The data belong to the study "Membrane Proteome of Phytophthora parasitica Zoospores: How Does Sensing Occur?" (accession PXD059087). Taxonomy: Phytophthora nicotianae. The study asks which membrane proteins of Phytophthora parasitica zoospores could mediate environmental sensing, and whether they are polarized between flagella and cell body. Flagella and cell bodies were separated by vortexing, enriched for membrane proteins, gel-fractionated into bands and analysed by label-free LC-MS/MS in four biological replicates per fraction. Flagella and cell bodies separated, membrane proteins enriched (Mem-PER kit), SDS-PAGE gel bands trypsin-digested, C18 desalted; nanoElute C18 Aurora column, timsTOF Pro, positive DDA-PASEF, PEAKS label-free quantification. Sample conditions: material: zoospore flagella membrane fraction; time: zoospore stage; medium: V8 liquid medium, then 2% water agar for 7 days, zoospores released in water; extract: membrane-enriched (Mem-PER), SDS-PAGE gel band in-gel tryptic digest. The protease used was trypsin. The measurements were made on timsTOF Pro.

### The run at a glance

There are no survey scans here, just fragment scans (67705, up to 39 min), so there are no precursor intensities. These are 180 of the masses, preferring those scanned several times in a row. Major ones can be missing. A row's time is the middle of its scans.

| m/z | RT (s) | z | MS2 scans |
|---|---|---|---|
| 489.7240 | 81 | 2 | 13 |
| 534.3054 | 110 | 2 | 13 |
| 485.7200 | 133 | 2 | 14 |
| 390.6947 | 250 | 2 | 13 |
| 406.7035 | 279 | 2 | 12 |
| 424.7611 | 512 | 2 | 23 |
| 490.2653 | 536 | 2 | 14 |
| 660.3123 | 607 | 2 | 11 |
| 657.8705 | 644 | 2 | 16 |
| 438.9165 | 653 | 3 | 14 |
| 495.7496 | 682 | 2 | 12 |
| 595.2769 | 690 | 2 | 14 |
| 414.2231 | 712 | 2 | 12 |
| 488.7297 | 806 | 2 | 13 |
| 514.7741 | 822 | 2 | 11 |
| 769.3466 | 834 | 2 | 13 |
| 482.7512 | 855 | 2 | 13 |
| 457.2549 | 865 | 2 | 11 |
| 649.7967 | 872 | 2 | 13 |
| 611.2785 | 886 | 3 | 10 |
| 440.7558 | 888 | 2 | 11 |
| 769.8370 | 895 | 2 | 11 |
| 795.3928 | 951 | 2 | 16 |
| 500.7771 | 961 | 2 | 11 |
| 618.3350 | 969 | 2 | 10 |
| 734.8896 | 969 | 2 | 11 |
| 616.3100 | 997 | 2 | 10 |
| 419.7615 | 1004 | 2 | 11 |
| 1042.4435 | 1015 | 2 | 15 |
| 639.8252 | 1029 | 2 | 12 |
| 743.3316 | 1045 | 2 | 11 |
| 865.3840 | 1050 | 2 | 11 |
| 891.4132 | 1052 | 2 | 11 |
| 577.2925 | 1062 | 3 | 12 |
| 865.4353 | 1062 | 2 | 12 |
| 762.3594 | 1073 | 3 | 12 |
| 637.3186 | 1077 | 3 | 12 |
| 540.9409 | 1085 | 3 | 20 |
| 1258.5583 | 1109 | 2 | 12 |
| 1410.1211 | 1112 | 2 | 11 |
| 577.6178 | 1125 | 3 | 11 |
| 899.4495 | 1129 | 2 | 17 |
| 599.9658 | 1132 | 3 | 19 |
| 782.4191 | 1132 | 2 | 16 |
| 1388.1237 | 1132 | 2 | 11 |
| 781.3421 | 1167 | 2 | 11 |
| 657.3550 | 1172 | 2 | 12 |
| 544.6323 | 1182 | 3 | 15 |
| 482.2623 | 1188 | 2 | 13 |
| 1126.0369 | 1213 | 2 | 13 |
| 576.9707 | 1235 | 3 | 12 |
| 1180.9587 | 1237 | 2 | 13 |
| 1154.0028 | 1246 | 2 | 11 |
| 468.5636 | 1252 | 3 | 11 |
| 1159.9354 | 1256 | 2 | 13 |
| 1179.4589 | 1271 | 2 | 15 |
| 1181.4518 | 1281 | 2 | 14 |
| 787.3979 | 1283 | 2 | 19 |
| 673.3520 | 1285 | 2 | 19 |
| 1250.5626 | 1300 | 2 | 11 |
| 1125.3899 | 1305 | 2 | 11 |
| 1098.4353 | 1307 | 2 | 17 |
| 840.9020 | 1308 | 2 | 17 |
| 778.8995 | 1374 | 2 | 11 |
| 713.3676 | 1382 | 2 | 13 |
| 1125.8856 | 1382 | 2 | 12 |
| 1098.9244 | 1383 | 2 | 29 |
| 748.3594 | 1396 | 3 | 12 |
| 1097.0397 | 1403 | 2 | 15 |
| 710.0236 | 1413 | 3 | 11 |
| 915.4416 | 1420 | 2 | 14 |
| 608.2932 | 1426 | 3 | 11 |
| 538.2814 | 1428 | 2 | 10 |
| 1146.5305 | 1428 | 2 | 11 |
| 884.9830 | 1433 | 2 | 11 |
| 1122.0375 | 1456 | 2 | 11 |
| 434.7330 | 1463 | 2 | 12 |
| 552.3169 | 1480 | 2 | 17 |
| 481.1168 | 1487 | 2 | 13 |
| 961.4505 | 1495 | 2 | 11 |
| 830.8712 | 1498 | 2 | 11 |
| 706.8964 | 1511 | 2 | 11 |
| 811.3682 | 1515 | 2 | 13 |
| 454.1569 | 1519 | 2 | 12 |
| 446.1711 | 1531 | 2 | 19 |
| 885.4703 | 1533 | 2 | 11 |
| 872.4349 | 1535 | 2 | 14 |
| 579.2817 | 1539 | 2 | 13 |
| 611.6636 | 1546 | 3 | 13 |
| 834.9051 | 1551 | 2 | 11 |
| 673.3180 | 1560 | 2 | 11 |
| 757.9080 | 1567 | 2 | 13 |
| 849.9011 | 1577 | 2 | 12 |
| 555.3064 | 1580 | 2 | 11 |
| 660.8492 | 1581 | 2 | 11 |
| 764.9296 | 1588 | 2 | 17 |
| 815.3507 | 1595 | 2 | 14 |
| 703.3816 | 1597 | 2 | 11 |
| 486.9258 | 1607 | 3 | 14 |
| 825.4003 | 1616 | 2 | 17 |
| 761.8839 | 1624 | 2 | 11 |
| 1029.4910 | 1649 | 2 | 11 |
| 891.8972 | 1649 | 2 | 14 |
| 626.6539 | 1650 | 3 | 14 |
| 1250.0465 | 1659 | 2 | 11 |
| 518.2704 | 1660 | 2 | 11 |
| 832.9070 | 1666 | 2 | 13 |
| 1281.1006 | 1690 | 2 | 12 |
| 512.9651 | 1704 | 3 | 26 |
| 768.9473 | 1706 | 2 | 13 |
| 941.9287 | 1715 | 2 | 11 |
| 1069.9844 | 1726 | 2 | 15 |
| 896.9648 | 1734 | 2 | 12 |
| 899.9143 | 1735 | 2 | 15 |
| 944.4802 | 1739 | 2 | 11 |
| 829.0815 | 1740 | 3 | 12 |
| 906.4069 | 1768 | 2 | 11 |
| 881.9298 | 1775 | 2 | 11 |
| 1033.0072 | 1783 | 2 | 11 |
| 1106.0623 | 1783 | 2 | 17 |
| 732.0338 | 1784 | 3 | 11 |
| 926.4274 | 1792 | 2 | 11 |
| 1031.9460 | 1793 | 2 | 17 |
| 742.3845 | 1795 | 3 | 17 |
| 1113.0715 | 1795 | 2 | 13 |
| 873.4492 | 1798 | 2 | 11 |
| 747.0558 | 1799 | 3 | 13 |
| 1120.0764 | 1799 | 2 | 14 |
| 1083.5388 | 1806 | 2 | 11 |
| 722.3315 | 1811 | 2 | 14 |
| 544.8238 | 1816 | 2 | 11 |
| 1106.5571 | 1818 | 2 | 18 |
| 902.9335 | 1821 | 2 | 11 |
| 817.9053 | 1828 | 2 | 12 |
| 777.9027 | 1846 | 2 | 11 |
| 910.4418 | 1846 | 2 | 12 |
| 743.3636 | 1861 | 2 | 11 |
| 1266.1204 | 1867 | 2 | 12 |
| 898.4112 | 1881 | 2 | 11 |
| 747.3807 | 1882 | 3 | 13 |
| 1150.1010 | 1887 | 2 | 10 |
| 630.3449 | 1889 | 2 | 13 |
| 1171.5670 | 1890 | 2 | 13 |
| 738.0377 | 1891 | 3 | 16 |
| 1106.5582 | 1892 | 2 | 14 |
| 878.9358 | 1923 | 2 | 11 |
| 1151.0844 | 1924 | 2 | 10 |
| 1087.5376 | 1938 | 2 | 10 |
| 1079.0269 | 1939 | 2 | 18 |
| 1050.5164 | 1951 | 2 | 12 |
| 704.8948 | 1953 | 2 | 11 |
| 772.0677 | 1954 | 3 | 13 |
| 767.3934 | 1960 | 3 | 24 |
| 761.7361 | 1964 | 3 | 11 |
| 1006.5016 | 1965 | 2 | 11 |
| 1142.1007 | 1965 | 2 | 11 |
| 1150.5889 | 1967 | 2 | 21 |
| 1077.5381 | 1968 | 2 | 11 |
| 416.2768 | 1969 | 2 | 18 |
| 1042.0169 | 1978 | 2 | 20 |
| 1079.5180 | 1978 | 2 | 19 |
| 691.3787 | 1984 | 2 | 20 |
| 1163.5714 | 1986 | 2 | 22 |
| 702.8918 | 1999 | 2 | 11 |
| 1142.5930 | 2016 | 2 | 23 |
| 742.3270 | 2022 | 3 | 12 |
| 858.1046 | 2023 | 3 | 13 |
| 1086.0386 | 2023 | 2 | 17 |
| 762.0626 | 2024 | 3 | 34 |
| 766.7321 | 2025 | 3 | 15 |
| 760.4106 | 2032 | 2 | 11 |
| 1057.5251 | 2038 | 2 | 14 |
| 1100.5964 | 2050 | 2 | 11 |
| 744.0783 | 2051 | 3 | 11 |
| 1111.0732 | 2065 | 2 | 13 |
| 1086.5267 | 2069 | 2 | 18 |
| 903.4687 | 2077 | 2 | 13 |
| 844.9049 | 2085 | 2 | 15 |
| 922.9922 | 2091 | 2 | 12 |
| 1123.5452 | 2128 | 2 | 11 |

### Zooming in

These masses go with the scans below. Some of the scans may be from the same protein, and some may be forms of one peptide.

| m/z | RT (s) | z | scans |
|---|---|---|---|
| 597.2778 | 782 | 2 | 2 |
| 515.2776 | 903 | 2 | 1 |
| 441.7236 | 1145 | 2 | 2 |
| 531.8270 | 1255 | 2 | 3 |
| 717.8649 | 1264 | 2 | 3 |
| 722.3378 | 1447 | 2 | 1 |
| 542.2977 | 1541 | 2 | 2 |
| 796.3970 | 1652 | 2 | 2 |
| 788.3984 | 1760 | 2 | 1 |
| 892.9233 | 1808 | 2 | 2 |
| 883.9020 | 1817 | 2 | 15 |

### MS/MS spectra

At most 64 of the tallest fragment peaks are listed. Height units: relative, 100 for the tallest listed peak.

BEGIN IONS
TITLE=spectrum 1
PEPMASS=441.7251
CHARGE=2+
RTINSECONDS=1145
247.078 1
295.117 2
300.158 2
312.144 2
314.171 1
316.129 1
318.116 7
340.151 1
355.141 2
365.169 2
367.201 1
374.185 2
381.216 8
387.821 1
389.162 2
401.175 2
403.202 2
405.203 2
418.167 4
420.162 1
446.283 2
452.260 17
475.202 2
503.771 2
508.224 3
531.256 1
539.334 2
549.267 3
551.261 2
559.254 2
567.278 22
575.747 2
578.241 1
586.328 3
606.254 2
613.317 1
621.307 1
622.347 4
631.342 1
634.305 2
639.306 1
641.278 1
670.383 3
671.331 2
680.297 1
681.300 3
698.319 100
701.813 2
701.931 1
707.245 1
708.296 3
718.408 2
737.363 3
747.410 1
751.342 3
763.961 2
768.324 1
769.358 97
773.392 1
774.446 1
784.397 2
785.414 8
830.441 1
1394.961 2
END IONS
Peak labels: 381.22 [y3 +FSK] | 567.28 [y5 +DA] | 698.32 [y6 +M] | 769.36 [y7 +A] | 549.27 [y5-H2O] | 680.30 [y6-H2O] | 681.30 [y6-NH3] | 751.34 [y7-H2O]
Best hit: IAMDAFSK (prob. 95%)
From: Malate synthase (AM587_10013195, A0A0W8AY68)

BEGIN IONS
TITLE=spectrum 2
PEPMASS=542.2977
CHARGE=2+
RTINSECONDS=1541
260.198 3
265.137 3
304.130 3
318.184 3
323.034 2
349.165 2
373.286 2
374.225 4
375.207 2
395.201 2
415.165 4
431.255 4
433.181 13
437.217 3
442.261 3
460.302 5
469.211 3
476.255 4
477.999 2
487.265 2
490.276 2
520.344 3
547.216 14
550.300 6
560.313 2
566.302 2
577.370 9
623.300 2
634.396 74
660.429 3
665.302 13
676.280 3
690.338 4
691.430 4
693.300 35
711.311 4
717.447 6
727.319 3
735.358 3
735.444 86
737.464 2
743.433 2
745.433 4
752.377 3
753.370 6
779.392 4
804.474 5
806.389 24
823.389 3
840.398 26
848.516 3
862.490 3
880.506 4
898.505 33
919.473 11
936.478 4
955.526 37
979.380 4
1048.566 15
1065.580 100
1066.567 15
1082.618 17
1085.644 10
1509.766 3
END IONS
Peak labels: 260.20 [y2 +LK] | 373.29 [y3 +I] | 520.34 [y4 +F] | 577.37 [y5 +G] | 634.40 [y6 +G] | 735.44 [y7 +T] | 898.51 [y8 +Y] | 955.53 [y9 +G] | 711.31 [b7] | 880.51 [y8-H2O] | 547.22 [b6-NH3] | 693.30 [b7-H2O] | 806.39 [b8-H2O] | 919.47 [b9-H2O] | 318.18 [internal GFI]
Best hit: QGYTGGFILK (prob. 99%)
From: Ribonuclease P/MRP protein subunit POP5 (AM587_10011549, A0A0W8DRQ2)

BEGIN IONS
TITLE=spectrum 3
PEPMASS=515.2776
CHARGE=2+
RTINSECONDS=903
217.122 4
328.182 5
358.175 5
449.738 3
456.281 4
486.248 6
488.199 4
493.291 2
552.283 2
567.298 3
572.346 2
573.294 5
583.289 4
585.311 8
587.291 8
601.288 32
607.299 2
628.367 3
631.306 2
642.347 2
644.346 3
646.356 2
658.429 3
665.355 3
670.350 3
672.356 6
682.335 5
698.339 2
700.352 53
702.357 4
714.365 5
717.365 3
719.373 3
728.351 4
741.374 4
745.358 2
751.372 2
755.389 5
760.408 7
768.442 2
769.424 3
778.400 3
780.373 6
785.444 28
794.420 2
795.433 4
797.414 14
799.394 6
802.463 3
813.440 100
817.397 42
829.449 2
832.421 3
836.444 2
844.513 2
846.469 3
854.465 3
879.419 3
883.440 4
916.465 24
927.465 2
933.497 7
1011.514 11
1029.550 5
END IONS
Peak labels: 217.12 [y2 +PT] | 702.36 [y6] | 817.40 [y7 +D] | 916.47 [y8 +V] | 328.18 [b3 +IVD] | 456.28 [b4 +K] | 700.35 [b6 +ED] | 813.44 [b7 +L] | 799.39 [y7-H2O] | 449.74 [y8-H2O++] | 682.34 [b6-H2O] | 795.43 [b7-H2O] | 672.36 [a6] | 785.44 [a7] | 1029.55 [precursor] | 488.20 [internal DKED]
Best hit: IVDKEDLPT (prob. 99%)
From: Ribonuclease P/MRP protein subunit POP5 (AM587_10011549, A0A0W8DRQ2)

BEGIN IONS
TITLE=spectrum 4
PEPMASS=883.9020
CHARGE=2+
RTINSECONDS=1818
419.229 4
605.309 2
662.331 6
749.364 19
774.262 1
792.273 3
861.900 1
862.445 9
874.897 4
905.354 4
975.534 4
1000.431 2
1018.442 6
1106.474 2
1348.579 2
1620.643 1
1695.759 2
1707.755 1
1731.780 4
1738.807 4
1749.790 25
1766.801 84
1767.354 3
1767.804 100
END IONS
Peak labels: no ion series assigned
Best hit: unassigned

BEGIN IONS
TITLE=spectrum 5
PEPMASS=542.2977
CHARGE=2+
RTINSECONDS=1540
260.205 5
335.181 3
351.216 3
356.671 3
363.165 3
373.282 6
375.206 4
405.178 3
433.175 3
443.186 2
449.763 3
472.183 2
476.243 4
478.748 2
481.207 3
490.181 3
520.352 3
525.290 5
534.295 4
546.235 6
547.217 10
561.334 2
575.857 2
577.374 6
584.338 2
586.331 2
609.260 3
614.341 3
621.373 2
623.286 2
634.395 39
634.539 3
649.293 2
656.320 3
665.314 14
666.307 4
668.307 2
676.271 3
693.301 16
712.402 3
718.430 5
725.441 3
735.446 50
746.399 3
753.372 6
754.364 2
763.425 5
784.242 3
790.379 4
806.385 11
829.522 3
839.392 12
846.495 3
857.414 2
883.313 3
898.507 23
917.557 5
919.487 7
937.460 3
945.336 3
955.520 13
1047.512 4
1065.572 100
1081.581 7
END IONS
The same precursor as scan 2 and at about the same time. Shared peaks include that scan's y3, y4, y5, y6, y7, y8 and y9.
Peak labels: 373.28 [y3 +ILK] | 520.35 [y4 +F] | 577.37 [y5 +G] | 634.40 [y6 +G] | 735.45 [y7 +T] | 898.51 [y8 +Y] | 955.52 [y9 +G] | 433.18 [b4-NH3] | 546.24 [b6-H2O] | 547.22 [b6-NH3] | 693.30 [b7-H2O] | 806.39 [b8-H2O] | 363.17 [internal TGGF] | 375.21 [internal GGFI]
Best hit: QGYTGGFILK (prob. 99%)
From: Ribonuclease P/MRP protein subunit POP5 (AM587_10011549, A0A0W8DRQ2)

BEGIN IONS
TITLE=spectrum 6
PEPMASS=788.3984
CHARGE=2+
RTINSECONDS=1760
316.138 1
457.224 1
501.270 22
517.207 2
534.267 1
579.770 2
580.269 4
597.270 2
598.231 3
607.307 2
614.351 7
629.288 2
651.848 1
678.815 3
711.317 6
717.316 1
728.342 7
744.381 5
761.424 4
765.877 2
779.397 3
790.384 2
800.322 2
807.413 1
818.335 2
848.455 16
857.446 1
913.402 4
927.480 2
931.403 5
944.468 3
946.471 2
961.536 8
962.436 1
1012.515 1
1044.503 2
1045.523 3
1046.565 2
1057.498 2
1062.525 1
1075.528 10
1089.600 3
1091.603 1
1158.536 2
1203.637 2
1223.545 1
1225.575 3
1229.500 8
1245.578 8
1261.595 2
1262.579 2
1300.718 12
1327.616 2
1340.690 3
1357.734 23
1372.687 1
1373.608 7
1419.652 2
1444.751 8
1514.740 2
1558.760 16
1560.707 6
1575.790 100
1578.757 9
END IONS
Peak labels: 501.27 [y5] | 614.35 [y6 +I] | 761.42 [y7 +F] | 848.46 [y8 +S] | 961.54 [y9 +I] | 1089.60 [y10 +Q] | 1203.64 [y11 +N] | 1357.73 [y13 +GP] | 1444.75 [y14 +S] | 728.34 [b7] | 962.44 [b9 +SF] | 1075.53 [b10 +I] | 1340.69 [y13-NH3] | 598.23 [b6-NH3] | 711.32 [b7-NH3] | 779.40 [precursor-H2O++] | 1575.79 [precursor]
Best hit: MSGPNQISFIPEAGK (prob. 99%)
From: Malate synthase (AM587_10013195, A0A0W8AY68)

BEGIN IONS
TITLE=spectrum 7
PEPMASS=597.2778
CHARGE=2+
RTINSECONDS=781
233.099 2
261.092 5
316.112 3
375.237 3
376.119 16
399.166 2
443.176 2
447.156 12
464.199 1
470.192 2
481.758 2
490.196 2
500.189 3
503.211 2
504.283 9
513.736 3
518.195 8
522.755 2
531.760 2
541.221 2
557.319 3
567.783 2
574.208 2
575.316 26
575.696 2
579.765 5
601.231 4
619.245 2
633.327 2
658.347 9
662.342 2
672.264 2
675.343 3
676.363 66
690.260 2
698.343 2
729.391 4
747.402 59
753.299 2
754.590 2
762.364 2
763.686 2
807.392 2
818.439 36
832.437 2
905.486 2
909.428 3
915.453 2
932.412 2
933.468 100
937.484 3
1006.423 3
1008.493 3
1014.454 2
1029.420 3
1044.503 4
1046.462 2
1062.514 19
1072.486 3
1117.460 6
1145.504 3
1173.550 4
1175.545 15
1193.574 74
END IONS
Peak labels: 375.24 [y3 +ISR] | 504.28 [y4 +E] | 575.32 [y5 +A] | 676.36 [y6 +T] | 747.40 [y7 +A] | 818.44 [y8 +A] | 933.47 [y9 +D] | 1062.51 [y10 +E] | 531.76 [y10++] | 261.09 [b2 +ME] | 376.12 [b3 +D] | 447.16 [b4 +A] | 518.20 [b5 +A] | 619.25 [b6 +T] | 932.41 [b9 +AEI] | 658.35 [y6-H2O] | 729.39 [y7-H2O] | 915.45 [y9-H2O] | 1044.50 [y10-H2O] | 522.76 [y10-H2O++] | 500.19 [b5-H2O] | 601.23 [b6-H2O] | 672.26 [b7-H2O] | 233.10 [a2] | 490.20 [a5]
Best hit: MEDAATAEISR (prob. 99%)
From: Malate synthase (AM587_10013195, A0A0W8AY68)

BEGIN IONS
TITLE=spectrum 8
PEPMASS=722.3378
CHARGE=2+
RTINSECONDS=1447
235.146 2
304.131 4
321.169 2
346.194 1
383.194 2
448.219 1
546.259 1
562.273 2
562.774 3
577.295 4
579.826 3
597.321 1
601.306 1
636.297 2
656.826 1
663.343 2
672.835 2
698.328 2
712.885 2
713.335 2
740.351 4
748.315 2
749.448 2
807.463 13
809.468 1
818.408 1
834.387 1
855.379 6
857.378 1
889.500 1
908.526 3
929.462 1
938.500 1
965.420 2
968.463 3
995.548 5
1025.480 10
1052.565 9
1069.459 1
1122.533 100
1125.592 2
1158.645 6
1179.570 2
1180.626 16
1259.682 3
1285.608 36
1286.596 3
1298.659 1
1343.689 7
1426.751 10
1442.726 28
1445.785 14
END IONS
Peak labels: 577.30 [y5] | 740.35 [y6 +Y] | 855.38 [y7 +D] | 968.46 [y8 +L] | 1025.48 [y9 +G] | 1122.53 [y10 +P] | 1285.61 [y11 +Y] | 1069.46 [b10] | 304.13 [b3-H2O] | 713.34 [precursor-H2O++] | 383.19 [internal PGLD] | 546.26 [internal PGLDY]
Best hit: ASYPGLDYSDVEK (prob. 99%)
From: Ribonuclease P/MRP protein subunit POP5 (AM587_10011549, A0A0W8DRQ2)
Looks chimeric with: VYGAGSTPLYLSSK (2+, m/z 721.88): 448.22 [b5] | 807.46 [y7] | 995.55 [y9] | 1052.57 [y10] | 1180.63 [y12] | 1343.69 [y13]

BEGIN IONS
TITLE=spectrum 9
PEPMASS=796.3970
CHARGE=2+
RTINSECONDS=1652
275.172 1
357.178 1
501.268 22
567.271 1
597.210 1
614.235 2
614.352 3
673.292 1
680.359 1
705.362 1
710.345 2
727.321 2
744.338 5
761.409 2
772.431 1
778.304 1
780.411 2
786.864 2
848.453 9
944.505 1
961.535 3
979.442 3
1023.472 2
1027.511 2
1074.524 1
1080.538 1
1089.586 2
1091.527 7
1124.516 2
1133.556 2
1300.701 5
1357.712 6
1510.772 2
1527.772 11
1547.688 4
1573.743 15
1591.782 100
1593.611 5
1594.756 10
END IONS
Compared with scan 6, this peptide measures about 16.00 Da heavier. Recurring here: scan 6's y5, y6, y7, y8, y9, y10 and y13. Moved by the same mass: scan 6's b7 to 744.34, b10 to 1091.53.
Peak labels: 275.17 [y3 +AGK] | 501.27 [y5 +PE] | 614.35 [y6 +I] | 761.41 [y7 +F] | 848.45 [y8 +S] | 961.54 [y9 +I] | 1089.59 [y10 +Q] | 1300.70 [y12 +PN] | 1357.71 [y13 +G] | 744.34 [b7] | 1091.53 [b10 +SFI] | 944.51 [y9-NH3] | 614.24 [b6-NH3] | 727.32 [b7-NH3] | 1591.78 [precursor]
Best hit: M(+15.99)SGPNQISFIPEAGK (prob. 99%)
From: Malate synthase (AM587_10013195, A0A0W8AY68)

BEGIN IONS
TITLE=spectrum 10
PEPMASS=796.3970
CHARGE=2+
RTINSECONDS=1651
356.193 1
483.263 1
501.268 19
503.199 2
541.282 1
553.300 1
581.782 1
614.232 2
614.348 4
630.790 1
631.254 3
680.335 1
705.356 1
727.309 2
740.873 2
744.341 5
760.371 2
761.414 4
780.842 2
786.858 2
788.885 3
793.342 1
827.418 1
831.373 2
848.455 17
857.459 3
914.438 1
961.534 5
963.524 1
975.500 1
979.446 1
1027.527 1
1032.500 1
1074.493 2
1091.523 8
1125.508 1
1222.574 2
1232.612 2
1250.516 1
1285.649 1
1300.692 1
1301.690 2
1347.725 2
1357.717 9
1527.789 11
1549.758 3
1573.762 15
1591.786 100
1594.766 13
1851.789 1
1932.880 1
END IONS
Same precursor as scan 9 and at about the same time. The peaks in common include scan 9's b10, y5, y6, y7, y8, y9, y12 and y13.
Peak labels: 501.27 [y5] | 614.35 [y6 +I] | 761.41 [y7 +F] | 848.46 [y8 +S] | 961.53 [y9 +I] | 1300.69 [y12 +PNQ] | 1357.72 [y13 +G] | 503.20 [b5] | 631.25 [b6 +Q] | 744.34 [b7 +I] | 831.37 [b8 +S] | 1091.52 [b10 +FI] | 483.26 [y5-H2O] | 614.23 [b6-NH3] | 680.34 [b7-CH4SO] | 727.31 [b7-NH3] | 914.44 [b9-CH4SO] | 1027.53 [b10-CH4SO] | 1074.49 [b10-NH3] | 1591.79 [precursor] | 356.19 [internal NQI] | 1301.69 [y12 isotope]
Best hit: M(+15.99)SGPNQISFIPEAGK (prob. 99%)
From: Malate synthase (AM587_10013195, A0A0W8AY68)

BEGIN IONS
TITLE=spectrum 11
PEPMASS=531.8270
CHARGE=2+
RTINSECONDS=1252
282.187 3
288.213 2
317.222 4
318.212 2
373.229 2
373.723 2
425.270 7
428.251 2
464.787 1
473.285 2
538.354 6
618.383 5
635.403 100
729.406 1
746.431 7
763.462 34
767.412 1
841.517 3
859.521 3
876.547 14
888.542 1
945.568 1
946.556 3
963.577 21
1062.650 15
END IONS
Peak labels: 425.27 [y3 +HLR] | 538.35 [y4 +L] | 635.40 [y5 +P] | 763.46 [y6 +Q] | 876.55 [y7 +L] | 963.58 [y8 +S] | 428.25 [b4] | 888.54 [b8] | 618.38 [y5-NH3] | 746.43 [y6-NH3] | 373.72 [y6-NH3++] | 859.52 [y7-NH3] | 945.57 [y8-H2O] | 946.56 [y8-NH3] | 473.29 [y8-H2O++] | 282.19 [b3-H2O] | 1062.65 [precursor]
Best hit: VSLQPLHLR (prob. 99%)
From: Ribonuclease P/MRP protein subunit POP5 (AM587_10011549, A0A0W8DRQ2)

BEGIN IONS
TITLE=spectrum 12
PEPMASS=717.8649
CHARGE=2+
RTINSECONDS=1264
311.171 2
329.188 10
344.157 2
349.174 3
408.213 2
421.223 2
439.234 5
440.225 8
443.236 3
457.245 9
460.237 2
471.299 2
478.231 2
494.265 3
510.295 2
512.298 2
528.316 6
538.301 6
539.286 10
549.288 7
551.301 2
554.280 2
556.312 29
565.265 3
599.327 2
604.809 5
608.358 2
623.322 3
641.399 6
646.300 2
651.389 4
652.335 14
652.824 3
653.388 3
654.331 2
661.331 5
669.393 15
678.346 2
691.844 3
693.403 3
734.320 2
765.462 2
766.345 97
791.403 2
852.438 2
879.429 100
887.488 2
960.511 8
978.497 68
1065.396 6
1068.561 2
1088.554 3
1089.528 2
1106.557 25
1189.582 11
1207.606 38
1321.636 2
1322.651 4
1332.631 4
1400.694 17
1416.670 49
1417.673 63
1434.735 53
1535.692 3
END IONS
Peak labels: 349.17 [y3 +DSK] | 549.29 [y5 +SI] | 766.35 [y7 +GC(+57.02)] | 879.43 [y8 +I] | 978.50 [y9 +V] | 1106.56 [y10 +Q] | 1207.61 [y11 +T] | 661.33 [y12++ +N] | 457.25 [b4] | 556.31 [b5 +V] | 669.39 [b6 +I] | 1088.55 [y10-H2O] | 1089.53 [y10-NH3] | 311.17 [b3-H2O] | 439.23 [b4-H2O] | 538.30 [b5-H2O] | 539.29 [b5-NH3] | 651.39 [b6-H2O] | 1068.56 [b10-H2O] | 528.32 [a5] | 641.40 [a6] | 1434.74 [precursor] | 344.16 [internal NTQ]
Best hit: LNTQVIGC(+57.02)SIDSK (prob. 99%)
From: DNA polymerase (AM587_10017749, A0A0W8BZH2)

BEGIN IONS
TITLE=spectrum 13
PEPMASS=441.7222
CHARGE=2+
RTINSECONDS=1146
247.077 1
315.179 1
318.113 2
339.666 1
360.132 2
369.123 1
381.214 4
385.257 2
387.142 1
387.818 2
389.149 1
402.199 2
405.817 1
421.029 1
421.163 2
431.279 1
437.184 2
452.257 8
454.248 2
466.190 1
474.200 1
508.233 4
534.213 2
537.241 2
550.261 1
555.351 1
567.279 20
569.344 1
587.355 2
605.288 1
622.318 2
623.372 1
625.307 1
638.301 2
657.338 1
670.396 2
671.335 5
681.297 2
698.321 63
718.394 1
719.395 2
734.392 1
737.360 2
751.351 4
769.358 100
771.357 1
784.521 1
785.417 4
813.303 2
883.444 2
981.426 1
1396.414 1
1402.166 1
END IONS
The same precursor as scan 1 and at about the same time. Shared peaks include that scan's y3, y5, y6 and y7.
Peak labels: 381.21 [y3 +FSK] | 452.26 [y4 +A] | 567.28 [y5 +D] | 698.32 [y6 +M] | 769.36 [y7 +A] | 681.30 [y6-NH3] | 751.35 [y7-H2O] | 247.08 [internal MD] | 318.11 [internal AMD] | 389.15 [internal AMDA]
Best hit: IAMDAFSK (prob. 99%)
From: Malate synthase (AM587_10013195, A0A0W8AY68)

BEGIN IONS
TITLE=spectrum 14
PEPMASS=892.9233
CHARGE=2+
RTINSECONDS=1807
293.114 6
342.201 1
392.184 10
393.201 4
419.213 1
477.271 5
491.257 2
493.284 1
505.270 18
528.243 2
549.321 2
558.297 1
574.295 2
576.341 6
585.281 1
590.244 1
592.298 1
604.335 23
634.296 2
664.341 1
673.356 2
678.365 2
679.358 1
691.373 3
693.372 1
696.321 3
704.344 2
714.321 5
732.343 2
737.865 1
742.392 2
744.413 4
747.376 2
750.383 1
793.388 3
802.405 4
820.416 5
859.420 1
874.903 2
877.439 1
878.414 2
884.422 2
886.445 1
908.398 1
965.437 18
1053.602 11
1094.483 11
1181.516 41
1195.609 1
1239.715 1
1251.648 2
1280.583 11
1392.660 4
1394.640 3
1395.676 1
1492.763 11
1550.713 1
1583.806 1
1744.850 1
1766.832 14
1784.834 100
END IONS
Peak labels: 549.32 [y5] | 678.37 [y6 +E] | 793.39 [y7 +D] | 965.44 [y9 +GD] | 1094.48 [y10 +E] | 1181.52 [y11 +S] | 1280.58 [y12 +V] | 293.11 [b2 +YE] | 392.18 [b3 +V] | 505.27 [b4 +L] | 604.34 [b5 +V] | 691.37 [b6 +S] | 820.42 [b7 +E] | 877.44 [b8 +G] | 737.87 [y14-H2O++] | 673.36 [b6-H2O] | 802.41 [b7-H2O] | 859.42 [b8-H2O] | 477.27 [a4] | 576.34 [a5] | 884.42 [precursor-NH3++]
Best hit: YEVLVSEGDDEGVAFR (prob. 99%)
From: DNA polymerase (AM587_10017749, A0A0W8BZH2)

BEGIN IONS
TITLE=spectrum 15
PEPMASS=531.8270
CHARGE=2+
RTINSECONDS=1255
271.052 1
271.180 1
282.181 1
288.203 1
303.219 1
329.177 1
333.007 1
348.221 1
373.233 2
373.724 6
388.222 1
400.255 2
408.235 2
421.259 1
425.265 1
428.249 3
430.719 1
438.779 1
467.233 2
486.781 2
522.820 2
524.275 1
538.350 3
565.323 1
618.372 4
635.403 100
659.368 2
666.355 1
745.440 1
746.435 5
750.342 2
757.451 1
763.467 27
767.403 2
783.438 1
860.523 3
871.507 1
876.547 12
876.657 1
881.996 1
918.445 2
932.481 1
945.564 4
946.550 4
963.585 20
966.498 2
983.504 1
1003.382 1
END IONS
Same precursor as scan 11 and at about the same time. Recurring here: that scan's b4, y3, y4, y5, y6, y7 and y8.
Peak labels: 288.20 [y2 +LR] | 425.27 [y3 +H] | 538.35 [y4 +L] | 635.40 [y5 +P] | 763.47 [y6 +Q] | 876.55 [y7 +L] | 438.78 [y7++] | 963.59 [y8 +S] | 428.25 [b4] | 388.22 [b7++ +PLH] | 271.18 [y2-NH3] | 408.24 [y3-NH3] | 618.37 [y5-NH3] | 746.44 [y6-NH3] | 373.72 [y6-NH3++] | 945.56 [y8-H2O] | 946.55 [y8-NH3] | 282.18 [b3-H2O] | 757.45 [b7-H2O] | 871.51 [b8-NH3] | 400.26 [a4] | 522.82 [precursor-H2O++]
Best hit: VSLQPLHLR (prob. 99%)
From: Ribonuclease P/MRP protein subunit POP5 (AM587_10011549, A0A0W8DRQ2)

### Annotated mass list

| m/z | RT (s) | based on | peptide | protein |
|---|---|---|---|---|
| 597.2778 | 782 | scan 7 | MEDAATAEISR | Malate synthase (A0A0W8AY68) |
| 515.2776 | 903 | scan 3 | IVDKEDLPT | Ribonuclease P/MRP protein subunit POP5 (A0A0W8DRQ2) |
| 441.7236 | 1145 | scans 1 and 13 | IAMDAFSK | Malate synthase (A0A0W8AY68) |
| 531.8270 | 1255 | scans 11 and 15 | VSLQPLHLR | Ribonuclease P/MRP protein subunit POP5 (A0A0W8DRQ2) |
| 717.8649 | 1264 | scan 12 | LNTQVIGC(+57.02)SIDSK | DNA polymerase (A0A0W8BZH2) |
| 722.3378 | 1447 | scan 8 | ASYPGLDYSDVEK | Ribonuclease P/MRP protein subunit POP5 (A0A0W8DRQ2) |
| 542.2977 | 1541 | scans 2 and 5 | QGYTGGFILK | Ribonuclease P/MRP protein subunit POP5 (A0A0W8DRQ2) |
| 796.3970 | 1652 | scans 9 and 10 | M(+15.99)SGPNQISFIPEAGK | Malate synthase (A0A0W8AY68) |
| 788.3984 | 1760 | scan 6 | MSGPNQISFIPEAGK | Malate synthase (A0A0W8AY68) |
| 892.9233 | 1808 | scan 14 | YEVLVSEGDDEGVAFR | DNA polymerase (A0A0W8BZH2) |
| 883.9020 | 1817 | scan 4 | unlabelled | - |

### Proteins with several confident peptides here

- Scans 1, 6, 7, 9, 10 and 13: 3 peptides of Malate synthase (AM587_10013195, A0A0W8AY68). These scans cover residues 376-398 and 445-455 of its 535 residues.
- Scans 2, 3, 5, 8, 11 and 15: 4 peptides of Ribonuclease P/MRP protein subunit POP5 (AM587_10011549, A0A0W8DRQ2). These scans cover residues 350-359, 456-464, 577-589 and 608-616 of its 621 residues.
- Scans 12 and 14: 2 peptides of DNA polymerase (AM587_10017749, A0A0W8BZH2). These scans cover residues 65-77 and 112-127 of its 2632 residues.